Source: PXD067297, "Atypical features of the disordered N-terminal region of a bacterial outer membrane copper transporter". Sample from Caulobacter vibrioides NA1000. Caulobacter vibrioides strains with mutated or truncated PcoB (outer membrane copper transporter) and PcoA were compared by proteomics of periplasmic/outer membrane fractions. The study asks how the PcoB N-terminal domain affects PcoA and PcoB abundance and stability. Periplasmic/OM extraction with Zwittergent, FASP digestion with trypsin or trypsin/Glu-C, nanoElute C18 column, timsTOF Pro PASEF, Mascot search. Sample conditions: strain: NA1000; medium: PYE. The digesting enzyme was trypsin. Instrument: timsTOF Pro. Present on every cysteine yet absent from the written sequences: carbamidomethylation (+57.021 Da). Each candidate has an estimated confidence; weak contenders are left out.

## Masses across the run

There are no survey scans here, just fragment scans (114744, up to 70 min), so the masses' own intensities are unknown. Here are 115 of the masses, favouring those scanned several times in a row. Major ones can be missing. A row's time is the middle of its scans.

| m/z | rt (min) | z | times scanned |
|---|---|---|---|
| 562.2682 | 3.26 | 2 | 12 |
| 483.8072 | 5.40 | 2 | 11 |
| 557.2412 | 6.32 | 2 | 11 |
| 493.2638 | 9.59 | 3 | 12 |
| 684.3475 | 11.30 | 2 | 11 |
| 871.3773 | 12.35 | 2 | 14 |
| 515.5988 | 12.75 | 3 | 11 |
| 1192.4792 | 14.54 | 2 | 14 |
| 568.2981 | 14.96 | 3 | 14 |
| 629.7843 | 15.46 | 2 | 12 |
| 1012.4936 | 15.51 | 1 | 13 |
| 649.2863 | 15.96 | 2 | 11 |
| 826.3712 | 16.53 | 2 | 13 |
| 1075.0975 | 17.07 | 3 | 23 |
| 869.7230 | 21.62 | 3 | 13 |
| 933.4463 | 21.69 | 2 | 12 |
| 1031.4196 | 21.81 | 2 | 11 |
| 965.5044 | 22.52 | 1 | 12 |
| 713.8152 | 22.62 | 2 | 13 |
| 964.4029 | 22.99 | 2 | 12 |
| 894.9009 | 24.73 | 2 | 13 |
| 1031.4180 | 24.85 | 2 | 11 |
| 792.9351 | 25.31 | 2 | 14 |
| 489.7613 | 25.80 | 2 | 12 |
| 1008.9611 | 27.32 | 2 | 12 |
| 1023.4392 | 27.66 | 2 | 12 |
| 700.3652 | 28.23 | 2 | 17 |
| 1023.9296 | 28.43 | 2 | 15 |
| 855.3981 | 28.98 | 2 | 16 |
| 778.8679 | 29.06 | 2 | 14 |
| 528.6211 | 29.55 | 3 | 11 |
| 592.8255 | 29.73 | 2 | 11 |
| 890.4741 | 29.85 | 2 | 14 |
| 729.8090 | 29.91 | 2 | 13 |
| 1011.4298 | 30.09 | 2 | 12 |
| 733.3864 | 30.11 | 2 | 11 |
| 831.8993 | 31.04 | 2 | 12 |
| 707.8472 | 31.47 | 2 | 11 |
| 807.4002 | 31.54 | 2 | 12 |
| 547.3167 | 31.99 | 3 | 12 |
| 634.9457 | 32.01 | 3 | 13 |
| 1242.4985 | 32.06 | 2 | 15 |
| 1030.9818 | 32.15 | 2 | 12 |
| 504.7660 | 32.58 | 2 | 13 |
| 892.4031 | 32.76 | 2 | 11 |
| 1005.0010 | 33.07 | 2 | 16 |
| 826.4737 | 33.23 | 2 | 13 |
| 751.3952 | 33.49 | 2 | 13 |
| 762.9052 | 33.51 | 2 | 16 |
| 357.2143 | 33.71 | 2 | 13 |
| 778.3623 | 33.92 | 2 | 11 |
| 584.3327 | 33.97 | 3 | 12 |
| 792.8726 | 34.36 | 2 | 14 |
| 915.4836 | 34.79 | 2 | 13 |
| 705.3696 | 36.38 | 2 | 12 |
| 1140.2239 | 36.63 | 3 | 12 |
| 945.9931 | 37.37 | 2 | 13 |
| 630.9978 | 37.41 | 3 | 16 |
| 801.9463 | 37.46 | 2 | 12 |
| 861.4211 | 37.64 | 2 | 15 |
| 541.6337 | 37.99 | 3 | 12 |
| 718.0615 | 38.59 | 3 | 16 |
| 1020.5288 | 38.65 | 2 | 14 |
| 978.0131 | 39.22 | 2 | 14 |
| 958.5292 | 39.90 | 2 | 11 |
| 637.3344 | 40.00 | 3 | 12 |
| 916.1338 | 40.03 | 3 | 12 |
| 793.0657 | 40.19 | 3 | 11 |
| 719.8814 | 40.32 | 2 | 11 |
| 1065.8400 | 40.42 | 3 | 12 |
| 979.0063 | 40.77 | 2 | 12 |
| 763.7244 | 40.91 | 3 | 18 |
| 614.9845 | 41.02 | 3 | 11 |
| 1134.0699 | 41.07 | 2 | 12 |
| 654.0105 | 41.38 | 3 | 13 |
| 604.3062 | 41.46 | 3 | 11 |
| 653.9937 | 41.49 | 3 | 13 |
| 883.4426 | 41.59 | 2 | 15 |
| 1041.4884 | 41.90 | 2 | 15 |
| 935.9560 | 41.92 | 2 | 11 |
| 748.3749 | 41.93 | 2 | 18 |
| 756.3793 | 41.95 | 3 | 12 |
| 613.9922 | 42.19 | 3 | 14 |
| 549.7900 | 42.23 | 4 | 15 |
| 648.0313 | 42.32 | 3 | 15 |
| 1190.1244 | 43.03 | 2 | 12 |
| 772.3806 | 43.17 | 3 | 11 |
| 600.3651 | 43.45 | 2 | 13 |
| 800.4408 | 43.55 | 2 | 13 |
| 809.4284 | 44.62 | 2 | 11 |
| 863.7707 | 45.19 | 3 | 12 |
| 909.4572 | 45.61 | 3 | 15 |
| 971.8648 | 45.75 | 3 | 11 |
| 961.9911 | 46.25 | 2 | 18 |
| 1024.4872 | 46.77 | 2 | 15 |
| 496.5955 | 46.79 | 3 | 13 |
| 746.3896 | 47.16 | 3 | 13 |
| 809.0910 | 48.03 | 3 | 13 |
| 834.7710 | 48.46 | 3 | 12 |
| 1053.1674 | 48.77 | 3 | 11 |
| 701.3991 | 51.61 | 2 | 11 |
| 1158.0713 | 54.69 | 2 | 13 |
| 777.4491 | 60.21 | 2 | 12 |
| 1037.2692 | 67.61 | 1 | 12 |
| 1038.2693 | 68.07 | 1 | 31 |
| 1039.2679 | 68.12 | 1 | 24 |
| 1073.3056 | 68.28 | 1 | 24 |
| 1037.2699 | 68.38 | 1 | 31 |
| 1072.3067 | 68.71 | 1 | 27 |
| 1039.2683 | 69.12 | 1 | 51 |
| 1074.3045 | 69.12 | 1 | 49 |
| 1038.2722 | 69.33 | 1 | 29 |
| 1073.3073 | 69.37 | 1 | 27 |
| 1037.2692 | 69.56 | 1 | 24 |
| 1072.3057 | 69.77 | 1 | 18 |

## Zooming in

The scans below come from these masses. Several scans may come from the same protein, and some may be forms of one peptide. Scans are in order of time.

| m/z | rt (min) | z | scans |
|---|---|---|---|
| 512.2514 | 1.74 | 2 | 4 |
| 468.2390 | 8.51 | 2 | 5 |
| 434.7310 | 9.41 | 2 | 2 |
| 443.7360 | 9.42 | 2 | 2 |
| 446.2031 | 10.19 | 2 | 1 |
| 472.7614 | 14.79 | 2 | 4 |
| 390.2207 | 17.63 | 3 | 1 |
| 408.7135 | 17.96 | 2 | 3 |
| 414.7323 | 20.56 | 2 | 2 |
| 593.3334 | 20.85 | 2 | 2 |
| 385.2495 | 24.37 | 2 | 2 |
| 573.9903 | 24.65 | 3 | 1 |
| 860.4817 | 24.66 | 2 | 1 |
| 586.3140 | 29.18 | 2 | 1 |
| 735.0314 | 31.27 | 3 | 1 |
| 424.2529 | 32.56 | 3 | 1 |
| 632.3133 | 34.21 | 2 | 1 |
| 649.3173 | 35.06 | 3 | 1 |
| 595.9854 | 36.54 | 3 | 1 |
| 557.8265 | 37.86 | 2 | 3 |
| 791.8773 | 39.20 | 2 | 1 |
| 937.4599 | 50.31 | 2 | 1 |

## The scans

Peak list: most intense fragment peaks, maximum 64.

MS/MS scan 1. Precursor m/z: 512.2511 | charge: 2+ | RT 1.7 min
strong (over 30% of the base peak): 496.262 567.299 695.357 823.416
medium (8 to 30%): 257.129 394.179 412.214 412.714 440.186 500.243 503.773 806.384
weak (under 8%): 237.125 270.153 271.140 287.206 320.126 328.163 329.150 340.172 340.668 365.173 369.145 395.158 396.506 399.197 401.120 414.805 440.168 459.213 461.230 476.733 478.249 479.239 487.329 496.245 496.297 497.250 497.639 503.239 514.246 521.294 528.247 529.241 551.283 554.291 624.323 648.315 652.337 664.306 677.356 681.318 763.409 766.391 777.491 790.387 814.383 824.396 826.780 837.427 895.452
Candidates, best first:
1. AEGAQAPSHR - 99%
Protein: Alanine--tRNA ligase (alaS, Q9A5C1)
Labelled peaks:
- 496.262: y4
- 567.299: y5
- 695.357: y6
- 766.391: y7
- 823.416: y8
- 412.214: y8++
- 476.733: y9++
- 478.249: y4-H2O
- 479.239: y4-NH3
- 806.384: y8-NH3
- 271.140: int AQA
- 328.163: int GAQA

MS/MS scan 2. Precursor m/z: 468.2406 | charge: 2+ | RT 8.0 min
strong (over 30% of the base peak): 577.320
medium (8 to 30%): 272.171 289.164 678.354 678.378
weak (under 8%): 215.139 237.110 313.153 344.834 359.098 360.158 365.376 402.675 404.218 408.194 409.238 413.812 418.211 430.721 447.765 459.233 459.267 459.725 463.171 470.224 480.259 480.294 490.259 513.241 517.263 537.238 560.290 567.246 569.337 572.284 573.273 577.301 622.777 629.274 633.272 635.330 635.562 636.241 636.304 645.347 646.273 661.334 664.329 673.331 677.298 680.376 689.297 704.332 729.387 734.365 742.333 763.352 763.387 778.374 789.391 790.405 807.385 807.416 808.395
Candidates, best first:
1. GAETPAHPR - 99%
Protein: Alanine--tRNA ligase (alaS, Q9A5C1)
Labelled peaks:
- 272.171: y2
- 409.238: y3
- 480.259: y4
- 577.320: y5
- 289.164: y5++
- 678.378: y6
- 807.416: y7
- 560.290: y5-NH3
- 661.334: y6-NH3
- 789.391: y7-H2O
- 430.721: y8-H2O++
- 459.233: precursor-H2O++
- 459.725: precursor-NH3++

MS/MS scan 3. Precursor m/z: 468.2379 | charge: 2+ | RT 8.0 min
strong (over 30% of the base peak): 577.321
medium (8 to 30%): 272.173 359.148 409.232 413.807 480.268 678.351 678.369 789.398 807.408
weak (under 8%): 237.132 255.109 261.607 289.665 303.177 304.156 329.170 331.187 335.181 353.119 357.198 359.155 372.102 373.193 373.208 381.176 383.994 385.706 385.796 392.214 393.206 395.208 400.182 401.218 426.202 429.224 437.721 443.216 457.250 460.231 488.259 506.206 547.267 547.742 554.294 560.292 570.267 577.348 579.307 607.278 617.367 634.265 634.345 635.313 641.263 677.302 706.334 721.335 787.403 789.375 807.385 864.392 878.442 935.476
Same precursor as scan 2 and at about the same time. Recurring here: that scan's y2, y3, y4, y5, y6 and y7.
Candidates, best first:
1. GAETPAHPR - 99%
Protein: Alanine--tRNA ligase (alaS, Q9A5C1)
Labelled peaks:
- 272.173: y2
- 409.232: y3
- 480.268: y4
- 577.321: y5
- 678.369: y6
- 807.408: y7
- 878.442: y8
- 359.155: b4
- 381.176: b8++
- 560.292: y5-NH3
- 789.398: y7-H2O
- 395.208: y7-H2O++
- 935.476: precursor

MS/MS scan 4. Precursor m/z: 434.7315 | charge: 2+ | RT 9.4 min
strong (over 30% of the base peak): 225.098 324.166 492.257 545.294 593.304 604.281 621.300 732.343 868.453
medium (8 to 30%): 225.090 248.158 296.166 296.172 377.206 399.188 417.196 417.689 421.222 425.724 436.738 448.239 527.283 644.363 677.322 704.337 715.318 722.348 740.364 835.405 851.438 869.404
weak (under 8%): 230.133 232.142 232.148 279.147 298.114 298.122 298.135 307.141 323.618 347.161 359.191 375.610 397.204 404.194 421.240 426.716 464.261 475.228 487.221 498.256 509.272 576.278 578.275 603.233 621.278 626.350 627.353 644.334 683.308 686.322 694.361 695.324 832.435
Candidates, best first: unassigned

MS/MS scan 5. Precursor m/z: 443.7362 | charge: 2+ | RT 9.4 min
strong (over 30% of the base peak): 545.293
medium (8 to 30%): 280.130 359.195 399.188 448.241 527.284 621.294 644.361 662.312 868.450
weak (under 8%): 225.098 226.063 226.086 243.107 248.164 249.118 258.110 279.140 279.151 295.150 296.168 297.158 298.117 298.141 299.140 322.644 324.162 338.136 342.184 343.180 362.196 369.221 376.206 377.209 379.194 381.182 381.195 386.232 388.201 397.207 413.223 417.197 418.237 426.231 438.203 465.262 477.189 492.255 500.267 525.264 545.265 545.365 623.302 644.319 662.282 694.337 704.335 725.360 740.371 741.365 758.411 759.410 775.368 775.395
Candidates, best first:
1. QNVPAETK - 99%
Protein: Alanine--tRNA ligase (alaS, Q9A5C1)
Labelled peaks:
- 248.164: y2
- 377.209: y3
- 448.241: y4
- 545.293: y5
- 644.361: y6
- 758.411: y7
- 243.107: b2
- 342.184: b3
- 740.371: b7
- 359.195: y3-H2O
- 527.284: y5-H2O
- 741.365: y7-NH3
- 225.098: b2-H2O
- 226.086: b2-NH3
- 324.162: b3-H2O
- 492.255: b5-H2O
- 621.294: b6-H2O
- 280.130: int PAE-H2O
- 298.141: int PAE
- 399.188: int PAET

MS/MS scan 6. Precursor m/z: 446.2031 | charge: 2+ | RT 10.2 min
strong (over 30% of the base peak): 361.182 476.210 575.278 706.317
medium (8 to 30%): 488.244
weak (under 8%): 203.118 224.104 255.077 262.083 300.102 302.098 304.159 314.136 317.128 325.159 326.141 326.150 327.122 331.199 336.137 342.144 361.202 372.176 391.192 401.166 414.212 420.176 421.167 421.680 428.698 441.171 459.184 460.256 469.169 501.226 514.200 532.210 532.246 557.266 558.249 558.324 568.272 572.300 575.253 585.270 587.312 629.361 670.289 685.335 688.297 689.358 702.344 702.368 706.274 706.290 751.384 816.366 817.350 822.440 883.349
Candidates, best first:
1. GQMVDGER - 99%
Protein: Alanine--tRNA ligase (alaS, Q9A5C1)
Labelled peaks:
- 304.159: y2
- 361.182: y3
- 476.210: y4
- 575.278: y5
- 706.317: y6
- 317.128: b3
- 459.184: y4-NH3
- 557.266: y5-H2O
- 558.249: y5-NH3
- 816.366: y7-H2O
- 817.350: y7-NH3
- 300.102: b3-NH3
- 514.200: b5-NH3
- 302.098: int DGE
- 401.166: int VDGE
Probable second peptide in the scan: HIQKEDVPSER, charge 3, m/z 446.56; its peaks: y3 391.192, y4 488.244, y5 587.312, y6 702.344

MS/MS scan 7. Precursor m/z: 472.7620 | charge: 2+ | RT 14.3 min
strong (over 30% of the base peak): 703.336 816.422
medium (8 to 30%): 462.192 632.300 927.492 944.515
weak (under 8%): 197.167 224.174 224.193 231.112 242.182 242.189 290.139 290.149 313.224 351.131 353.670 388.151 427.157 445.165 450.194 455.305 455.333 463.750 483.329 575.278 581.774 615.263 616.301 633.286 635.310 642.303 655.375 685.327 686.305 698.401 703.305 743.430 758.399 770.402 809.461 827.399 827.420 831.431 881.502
Candidates, best first:
1. KIAGLGDDR - 99%
Protein: Alanine--tRNA ligase (alaS, Q9A5C1)
Labelled peaks:
- 290.149: y2
- 462.192: y4
- 575.278: y5
- 632.300: y6
- 703.336: y7
- 816.422: y8
- 242.189: b2
- 313.224: b3
- 483.329: b5
- 655.375: b7
- 770.402: b8
- 388.151: y3-NH3
- 445.165: y4-NH3
- 685.327: y7-H2O
- 686.305: y7-NH3
- 224.174: b2-H2O
- 455.333: a5
- 944.515: precursor

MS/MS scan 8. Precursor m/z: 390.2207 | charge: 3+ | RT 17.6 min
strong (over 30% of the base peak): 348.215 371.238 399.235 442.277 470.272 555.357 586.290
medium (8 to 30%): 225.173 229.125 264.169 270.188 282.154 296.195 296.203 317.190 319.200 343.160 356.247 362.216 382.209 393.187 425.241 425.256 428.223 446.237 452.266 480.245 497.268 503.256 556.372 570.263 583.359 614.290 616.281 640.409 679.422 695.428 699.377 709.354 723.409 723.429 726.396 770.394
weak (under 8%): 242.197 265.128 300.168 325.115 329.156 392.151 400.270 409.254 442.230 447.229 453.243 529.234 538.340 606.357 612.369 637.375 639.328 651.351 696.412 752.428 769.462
Candidates, best first:
1. RIEALT[-18.0106]GEAAR - 90%
Protein: Alanine--tRNA ligase (alaS, Q9A5C1)
Labelled peaks:
- 317.190: y3
- 446.237: y4
- 503.256: y5
- 586.290: y6
- 699.377: y7
- 270.188: b2
- 399.235: b3
- 470.272: b4
- 583.359: b5
- 723.409: b7
- 362.216: b7++
- 229.125: y2-NH3
- 300.168: y3-NH3
- 428.223: y4-H2O
- 382.209: b3-NH3
- 452.266: b4-H2O
- 453.243: b4-NH3
- 242.197: a2
- 371.238: a3
- 442.277: a4
- 555.357: a5

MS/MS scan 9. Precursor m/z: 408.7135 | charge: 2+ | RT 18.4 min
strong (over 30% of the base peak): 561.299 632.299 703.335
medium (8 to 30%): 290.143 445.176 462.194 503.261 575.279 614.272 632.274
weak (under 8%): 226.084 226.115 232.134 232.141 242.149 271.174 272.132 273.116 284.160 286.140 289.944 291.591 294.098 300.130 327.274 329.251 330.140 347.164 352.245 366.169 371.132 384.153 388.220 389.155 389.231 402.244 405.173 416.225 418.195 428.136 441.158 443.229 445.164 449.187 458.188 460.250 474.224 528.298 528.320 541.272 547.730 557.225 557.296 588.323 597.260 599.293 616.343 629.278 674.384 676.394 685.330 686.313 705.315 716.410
Compared with scan 7, this peptide measures about 128.10 Da lighter. Recurring here: that scan's y2, y4, y5, y6 and y7.
Candidates, best first:
1. IAGLGDDR - 99%
Protein: Alanine--tRNA ligase (alaS, Q9A5C1)
Labelled peaks:
- 290.143: y2
- 405.173: y3
- 462.194: y4
- 575.279: y5
- 632.299: y6
- 703.335: y7
- 242.149: b3
- 272.132: y2-H2O
- 273.116: y2-NH3
- 445.164: y4-NH3
- 685.330: y7-H2O
- 686.313: y7-NH3
- 286.140: int LGD

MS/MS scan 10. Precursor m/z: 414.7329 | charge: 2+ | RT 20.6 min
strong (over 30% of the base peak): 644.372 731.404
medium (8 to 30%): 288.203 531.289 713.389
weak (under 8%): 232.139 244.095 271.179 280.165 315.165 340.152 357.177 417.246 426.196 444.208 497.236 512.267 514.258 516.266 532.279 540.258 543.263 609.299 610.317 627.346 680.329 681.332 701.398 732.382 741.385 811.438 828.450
Candidates, best first:
1. PSLNEIR - 99%
Protein: Alanine--tRNA ligase (alaS, Q9A5C1)
Labelled peaks:
- 288.203: y2
- 417.246: y3
- 531.289: y4
- 644.372: y5
- 731.404: y6
- 271.179: y2-NH3
- 514.258: y4-NH3
- 627.346: y5-NH3
- 713.389: y6-H2O
- 280.165: b3-H2O
- 244.095: int NE
- 315.165: int SLN
- 357.177: int LNE
- 444.208: int SLNE

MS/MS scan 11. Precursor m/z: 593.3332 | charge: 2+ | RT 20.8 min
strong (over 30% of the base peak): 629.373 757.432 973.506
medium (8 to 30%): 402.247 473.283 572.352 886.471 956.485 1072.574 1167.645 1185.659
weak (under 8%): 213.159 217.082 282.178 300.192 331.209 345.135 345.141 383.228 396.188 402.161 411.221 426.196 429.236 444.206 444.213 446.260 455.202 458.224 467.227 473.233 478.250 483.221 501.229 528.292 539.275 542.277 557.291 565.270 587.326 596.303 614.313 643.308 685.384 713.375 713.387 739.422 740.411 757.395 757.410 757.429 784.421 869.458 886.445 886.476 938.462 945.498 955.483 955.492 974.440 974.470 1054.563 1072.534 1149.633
Candidates, best first:
1. IVSEQGVAAGVR - 99%
Protein: Alanine--tRNA ligase (alaS, Q9A5C1)
Labelled peaks:
- 331.209: y3
- 402.247: y4
- 473.283: y5
- 572.352: y6
- 629.373: y7
- 757.432: y8
- 886.476: y9
- 973.506: y10
- 1072.574: y11
- 213.159: b2
- 300.192: b3
- 429.236: b4
- 557.291: b5
- 614.313: b6
- 713.387: b7
- 784.421: b8
- 740.411: y8-NH3
- 955.492: y10-H2O
- 956.485: y10-NH3
- 478.250: y10-H2O++
- 1054.563: y11-H2O
- 282.178: b3-H2O
- 411.221: b4-H2O
- 596.303: b6-H2O
- 685.384: a7
- 1185.659: precursor
- 217.082: int SE
- 345.141: int SEQ
- 402.161: int SEQG
- 444.206: int VSEQ

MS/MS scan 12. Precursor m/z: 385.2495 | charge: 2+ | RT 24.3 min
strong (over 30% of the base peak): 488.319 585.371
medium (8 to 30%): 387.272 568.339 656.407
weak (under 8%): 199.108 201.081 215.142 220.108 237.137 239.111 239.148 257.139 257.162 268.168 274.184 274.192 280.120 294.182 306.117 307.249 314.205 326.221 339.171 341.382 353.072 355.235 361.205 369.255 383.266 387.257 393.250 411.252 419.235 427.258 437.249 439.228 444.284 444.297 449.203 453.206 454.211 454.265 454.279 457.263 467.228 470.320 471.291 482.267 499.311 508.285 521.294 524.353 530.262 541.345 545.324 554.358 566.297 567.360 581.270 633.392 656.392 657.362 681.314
Candidates, best first:
1. LAPTLVR - 99%
Protein: Alanine--tRNA ligase (alaS, Q9A5C1)
Labelled peaks:
- 274.184: y2
- 387.272: y3
- 488.319: y4
- 585.371: y5
- 656.407: y6
- 257.162: y2-NH3
- 471.291: y4-NH3
- 567.360: y5-H2O
- 568.339: y5-NH3
- 199.108: int PT
- 314.205: int TLV

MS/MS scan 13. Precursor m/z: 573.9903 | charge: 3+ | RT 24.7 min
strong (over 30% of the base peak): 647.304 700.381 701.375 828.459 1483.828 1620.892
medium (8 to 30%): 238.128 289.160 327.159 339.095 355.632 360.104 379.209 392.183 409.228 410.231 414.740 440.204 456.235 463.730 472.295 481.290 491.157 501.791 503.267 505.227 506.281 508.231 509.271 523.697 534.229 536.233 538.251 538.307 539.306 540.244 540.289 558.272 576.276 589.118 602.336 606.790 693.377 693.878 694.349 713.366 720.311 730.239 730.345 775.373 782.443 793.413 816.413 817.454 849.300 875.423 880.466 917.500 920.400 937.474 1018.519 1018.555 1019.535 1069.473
Candidates, best first:
1. VHVVTADAVKPMPVTR - 90%
Protein: Uncharacterized protein (CCNA_00729, A0A0H3C7N4)
Labelled peaks:
- 472.295: y4
- 700.381: y6
- 414.740: y7++
- 1483.828: y14
- 1620.892: y15
- 793.413: b8
- 501.791: b10-H2O++

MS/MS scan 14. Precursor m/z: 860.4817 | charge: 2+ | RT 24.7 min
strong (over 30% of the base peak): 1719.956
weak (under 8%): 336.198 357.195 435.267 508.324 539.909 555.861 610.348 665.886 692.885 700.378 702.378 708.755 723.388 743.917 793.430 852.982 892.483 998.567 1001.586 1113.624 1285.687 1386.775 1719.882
Candidates, best first:
1. VHVVTADAVKPMPVTR - 90%
Protein: Uncharacterized protein (CCNA_00729, A0A0H3C7N4)
Labelled peaks:
- 700.378: y6
- 998.567: y9
- 1113.624: y10
- 1285.687: y12
- 692.885: y13++
- 336.198: b3
- 435.267: b4
- 793.430: b8
- 892.483: b9
- 1719.956: precursor

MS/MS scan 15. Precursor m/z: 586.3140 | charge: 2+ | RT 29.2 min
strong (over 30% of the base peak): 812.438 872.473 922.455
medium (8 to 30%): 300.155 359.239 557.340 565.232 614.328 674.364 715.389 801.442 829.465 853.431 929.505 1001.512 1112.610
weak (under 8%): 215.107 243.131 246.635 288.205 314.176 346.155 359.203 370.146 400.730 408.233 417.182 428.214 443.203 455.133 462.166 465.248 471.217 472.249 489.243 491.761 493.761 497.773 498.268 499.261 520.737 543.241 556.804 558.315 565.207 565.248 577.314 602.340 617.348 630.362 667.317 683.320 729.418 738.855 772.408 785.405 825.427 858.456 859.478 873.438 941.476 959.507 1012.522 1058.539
Candidates, best first:
1. IEAEVNEVIR - 90%
Protein: Alanine--tRNA ligase (alaS, Q9A5C1)
Labelled peaks:
- 288.205: y2
- 630.362: y5
- 729.418: y6
- 858.456: y7
- 929.505: y8
- 465.248: y8++
- 1058.539: y9
- 243.131: b2
- 314.176: b3
- 443.203: b4
- 577.314: precursor-H2O++

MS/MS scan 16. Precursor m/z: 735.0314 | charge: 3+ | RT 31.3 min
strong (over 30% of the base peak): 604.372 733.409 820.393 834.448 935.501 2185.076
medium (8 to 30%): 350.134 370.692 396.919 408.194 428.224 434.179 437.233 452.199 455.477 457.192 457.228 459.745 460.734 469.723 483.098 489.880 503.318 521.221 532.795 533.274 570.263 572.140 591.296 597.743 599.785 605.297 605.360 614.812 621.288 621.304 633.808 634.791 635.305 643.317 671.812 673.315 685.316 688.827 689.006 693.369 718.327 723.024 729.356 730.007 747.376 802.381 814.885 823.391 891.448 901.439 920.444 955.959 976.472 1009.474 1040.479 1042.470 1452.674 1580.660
Candidates, best first:
1. EKAGATDFVGYETTETTGVVK - 99%
Protein: Alanine--tRNA ligase (alaS, Q9A5C1)
Labelled peaks:
- 503.318: y5
- 604.372: y6
- 733.409: y7
- 834.448: y8
- 935.501: y9
- 823.391: y15++
- 673.315: b7
- 976.472: b10
- 634.791: b12++
- 685.316: b13++
- 459.745: y9-NH3++
- 605.297: y11-H2O++
- 633.808: y12-H2O++
- 814.885: y15-NH3++
- 802.381: b8-H2O
- 901.439: b9-H2O
- 1452.674: b14-H2O
- 729.356: precursor-NH3+++
- 350.134: int GYE

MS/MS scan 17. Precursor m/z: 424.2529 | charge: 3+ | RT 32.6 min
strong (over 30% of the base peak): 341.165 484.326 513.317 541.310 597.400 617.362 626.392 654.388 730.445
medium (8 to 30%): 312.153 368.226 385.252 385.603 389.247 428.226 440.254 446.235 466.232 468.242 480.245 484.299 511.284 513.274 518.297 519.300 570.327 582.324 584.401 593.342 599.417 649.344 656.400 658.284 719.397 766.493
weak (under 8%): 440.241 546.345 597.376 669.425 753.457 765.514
Candidates, best first:
1. RAEALIVETLR - 99%
Protein: Alanine--tRNA ligase (alaS, Q9A5C1)
Labelled peaks:
- 389.247: y3
- 518.297: y4
- 617.362: y5
- 730.445: y6
- 428.226: b4
- 541.310: b5
- 654.388: b6
- 753.457: b7
- 368.226: b7-H2O++
- 513.317: a5

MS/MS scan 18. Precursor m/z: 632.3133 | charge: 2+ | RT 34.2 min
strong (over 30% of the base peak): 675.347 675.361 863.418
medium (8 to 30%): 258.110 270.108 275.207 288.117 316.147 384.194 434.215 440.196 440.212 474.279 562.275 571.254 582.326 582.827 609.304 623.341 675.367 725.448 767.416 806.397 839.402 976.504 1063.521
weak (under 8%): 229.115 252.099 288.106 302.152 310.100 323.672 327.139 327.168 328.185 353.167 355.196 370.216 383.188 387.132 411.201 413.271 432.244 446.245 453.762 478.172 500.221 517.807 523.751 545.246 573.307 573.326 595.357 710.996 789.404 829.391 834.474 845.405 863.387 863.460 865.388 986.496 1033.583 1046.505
Candidates, best first:
1. EASIGMLQQMR - 99%
Protein: Uncharacterized protein (CCNA_00729, A0A0H3C7N4)
Labelled peaks:
- 434.215: y3
- 562.275: y4
- 675.361: y5
- 806.397: y6
- 863.418: y7
- 976.504: y8
- 1063.521: y9
- 288.117: b3
- 545.246: y4-NH3
- 1046.505: y9-NH3
- 523.751: y9-NH3++
- 270.108: b3-H2O
- 383.188: b4-H2O
- 440.212: b5-H2O
- 571.254: b6-H2O
- 302.152: int IGM

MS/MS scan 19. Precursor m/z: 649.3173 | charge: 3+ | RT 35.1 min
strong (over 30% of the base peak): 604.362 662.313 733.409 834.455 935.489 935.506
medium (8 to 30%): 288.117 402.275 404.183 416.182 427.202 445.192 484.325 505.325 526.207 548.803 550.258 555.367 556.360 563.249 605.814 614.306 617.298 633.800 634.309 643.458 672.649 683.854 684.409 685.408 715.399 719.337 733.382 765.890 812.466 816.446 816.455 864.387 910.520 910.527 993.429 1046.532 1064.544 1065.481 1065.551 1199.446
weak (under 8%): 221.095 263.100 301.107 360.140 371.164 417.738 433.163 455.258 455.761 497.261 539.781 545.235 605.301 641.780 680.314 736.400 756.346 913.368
Against scan 16, the neutral mass is about 257.14 Da lighter. The peaks in common include scan 16's y6, y7, y8 and y9. Moved by the same mass: scan 16's b7 to 416.182 (b5 here), b10 to 719.337 (b8 here).
Candidates, best first:
1. AGATDFVGYETTETTGVVK - 99%
Protein: Alanine--tRNA ligase (alaS, Q9A5C1)
Labelled peaks:
- 402.275: y4
- 604.362: y6
- 733.409: y7
- 834.455: y8
- 417.738: y8++
- 935.506: y9
- 1064.544: y10
- 614.306: y11++
- 765.890: y14++
- 416.182: b5
- 563.249: b6
- 662.313: b7
- 719.337: b8
- 715.399: y7-H2O
- 816.446: y8-H2O
- 1046.532: y10-H2O
- 605.301: y11-H2O++
- 634.309: y12-NH3++
- 683.854: y13-NH3++
- 545.235: b6-H2O
- 864.387: b9-H2O
- 993.429: b10-H2O
- 288.117: int ATD

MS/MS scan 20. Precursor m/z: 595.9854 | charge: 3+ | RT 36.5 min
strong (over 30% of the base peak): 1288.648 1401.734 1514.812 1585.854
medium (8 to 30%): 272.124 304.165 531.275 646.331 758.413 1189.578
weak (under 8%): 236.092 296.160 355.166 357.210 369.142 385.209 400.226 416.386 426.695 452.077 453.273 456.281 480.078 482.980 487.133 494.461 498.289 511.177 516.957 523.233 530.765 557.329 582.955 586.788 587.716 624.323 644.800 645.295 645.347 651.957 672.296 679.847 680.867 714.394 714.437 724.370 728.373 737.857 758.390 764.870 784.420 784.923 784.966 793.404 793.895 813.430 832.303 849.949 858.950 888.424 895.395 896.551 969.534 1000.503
Candidates, best first:
1. AEALIVETLRQEEER - 99%
Protein: Alanine--tRNA ligase (alaS, Q9A5C1)
Labelled peaks:
- 304.165: y2
- 1189.578: y9
- 1288.648: y10
- 1401.734: y11
- 1514.812: y12
- 1585.854: y13
- 272.124: b3
- 385.209: b4
- 498.289: b5
- 672.296: y5-H2O
- 784.420: y13-H2O++
- 784.923: y13-NH3++
- 357.210: a4

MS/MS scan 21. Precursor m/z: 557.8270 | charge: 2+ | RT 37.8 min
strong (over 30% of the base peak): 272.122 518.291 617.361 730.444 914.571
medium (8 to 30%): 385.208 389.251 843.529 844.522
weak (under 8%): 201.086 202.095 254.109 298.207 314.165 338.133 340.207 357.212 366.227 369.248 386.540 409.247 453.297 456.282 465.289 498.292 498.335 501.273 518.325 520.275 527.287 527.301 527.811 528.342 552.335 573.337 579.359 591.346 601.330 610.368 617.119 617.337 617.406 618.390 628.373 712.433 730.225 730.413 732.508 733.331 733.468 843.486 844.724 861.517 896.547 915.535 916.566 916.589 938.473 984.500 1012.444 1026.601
Against scan 17, this peptide measures about 156.10 Da lighter. Shared peaks include scan 17's y3, y4, y5 and y6. Moved by the same mass: scan 17's b4 to 272.122 (b3 here), b5 to 385.208 (b4 here), b6 to 498.292 (b5 here).
Candidates, best first:
1. AEALIVETLR - 99%
Protein: Alanine--tRNA ligase (alaS, Q9A5C1)
Labelled peaks:
- 389.251: y3
- 518.291: y4
- 617.361: y5
- 730.444: y6
- 843.529: y7
- 914.571: y8
- 201.086: b2
- 272.122: b3
- 385.208: b4
- 498.292: b5
- 712.433: y6-H2O
- 357.212: y6-NH3++
- 896.547: y8-H2O

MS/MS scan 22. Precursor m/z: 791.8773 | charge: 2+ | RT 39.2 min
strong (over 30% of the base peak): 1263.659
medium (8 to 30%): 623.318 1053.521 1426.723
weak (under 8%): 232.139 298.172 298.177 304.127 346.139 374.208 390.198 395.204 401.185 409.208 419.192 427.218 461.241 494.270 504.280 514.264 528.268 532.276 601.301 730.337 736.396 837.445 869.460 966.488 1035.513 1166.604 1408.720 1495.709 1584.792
Candidates, best first:
1. GLTVDTDAFDAAMQK - 60%
Protein: Alanine--tRNA ligase (alaS, Q9A5C1), if the peptide is right
Labelled peaks: none made

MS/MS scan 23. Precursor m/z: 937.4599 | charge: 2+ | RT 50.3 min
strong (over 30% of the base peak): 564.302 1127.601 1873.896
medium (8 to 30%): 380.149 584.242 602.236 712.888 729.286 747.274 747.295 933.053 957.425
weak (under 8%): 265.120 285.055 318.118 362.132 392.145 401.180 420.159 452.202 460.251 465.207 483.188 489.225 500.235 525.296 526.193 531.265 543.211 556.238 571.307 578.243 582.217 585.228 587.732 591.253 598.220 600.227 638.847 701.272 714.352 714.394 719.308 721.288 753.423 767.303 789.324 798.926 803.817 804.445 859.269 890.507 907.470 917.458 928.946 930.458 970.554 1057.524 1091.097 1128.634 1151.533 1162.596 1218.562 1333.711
Candidates, best first:
1. YDTYGFPLDLTQDAVR - 70%
Protein: Alanine--tRNA ligase (alaS, Q9A5C1), if the peptide is right
Labelled peaks:
- 460.251: y4
- 917.458: y8
- 1127.601: y10
- 564.302: y10++
- 380.149: b3
- 543.211: b4
- 600.227: b5
- 747.295: b6
- 957.425: b8
- 362.132: b3-H2O
- 582.217: b5-H2O
- 729.286: b6-H2O
- 928.946: precursor-NH3++
- 1873.896: precursor

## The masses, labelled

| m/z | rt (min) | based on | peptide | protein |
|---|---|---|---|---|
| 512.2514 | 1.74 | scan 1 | AEGAQAPSHR | alaS |
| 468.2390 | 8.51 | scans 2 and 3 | GAETPAHPR | alaS |
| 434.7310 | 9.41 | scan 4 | unknown | - |
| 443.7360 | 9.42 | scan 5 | QNVPAETK | alaS |
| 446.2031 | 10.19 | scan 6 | GQMVDGER | alaS |
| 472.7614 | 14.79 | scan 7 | KIAGLGDDR | alaS |
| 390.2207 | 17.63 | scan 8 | RIEALT[-18.0106]GEAAR | alaS |
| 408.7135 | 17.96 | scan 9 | IAGLGDDR | alaS |
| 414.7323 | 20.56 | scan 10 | PSLNEIR | alaS |
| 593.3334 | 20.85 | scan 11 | IVSEQGVAAGVR | alaS |
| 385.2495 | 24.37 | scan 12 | LAPTLVR | alaS |
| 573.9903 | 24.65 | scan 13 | VHVVTADAVKPMPVTR | Uncharacterized protein (A0A0H3C7N4) |
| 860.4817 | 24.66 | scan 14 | VHVVTADAVKPMPVTR | Uncharacterized protein (A0A0H3C7N4) |
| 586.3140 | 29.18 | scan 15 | IEAEVNEVIR | alaS |
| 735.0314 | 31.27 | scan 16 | EKAGATDFVGYETTETTGVVK | alaS |
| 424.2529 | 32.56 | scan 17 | RAEALIVETLR | alaS |
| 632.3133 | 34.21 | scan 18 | EASIGMLQQMR | Uncharacterized protein (A0A0H3C7N4) |
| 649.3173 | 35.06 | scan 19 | AGATDFVGYETTETTGVVK | alaS |
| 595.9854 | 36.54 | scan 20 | AEALIVETLRQEEER | alaS |
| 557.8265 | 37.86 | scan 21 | AEALIVETLR | alaS |
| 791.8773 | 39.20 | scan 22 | GLTVDTDAFDAAMQK (uncertain) | alaS, if the peptide is right |
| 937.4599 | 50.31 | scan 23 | YDTYGFPLDLTQDAVR (uncertain) | alaS, if the peptide is right |

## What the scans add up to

- Scans 1, 2, 3, 5, 6, 7, 8, 9, 10, 11, 12, 15, 16, 17, 19, 20 and 21: 16 peptides of Alanine--tRNA ligase (alaS, Q9A5C1). These scans cover residues 2-8, 52-60, 142-150, 265-274, 326-332, 343-358, 450-470, 585-592, 611-628 and 689-711 of its 880 residues. Scans 22 and 23 may belong here too.
- Scans 13, 14 and 18: 2 peptides of Uncharacterized protein (CCNA_00729, A0A0H3C7N4). These scans cover residues 127-142 and 309-319 of its 434 residues.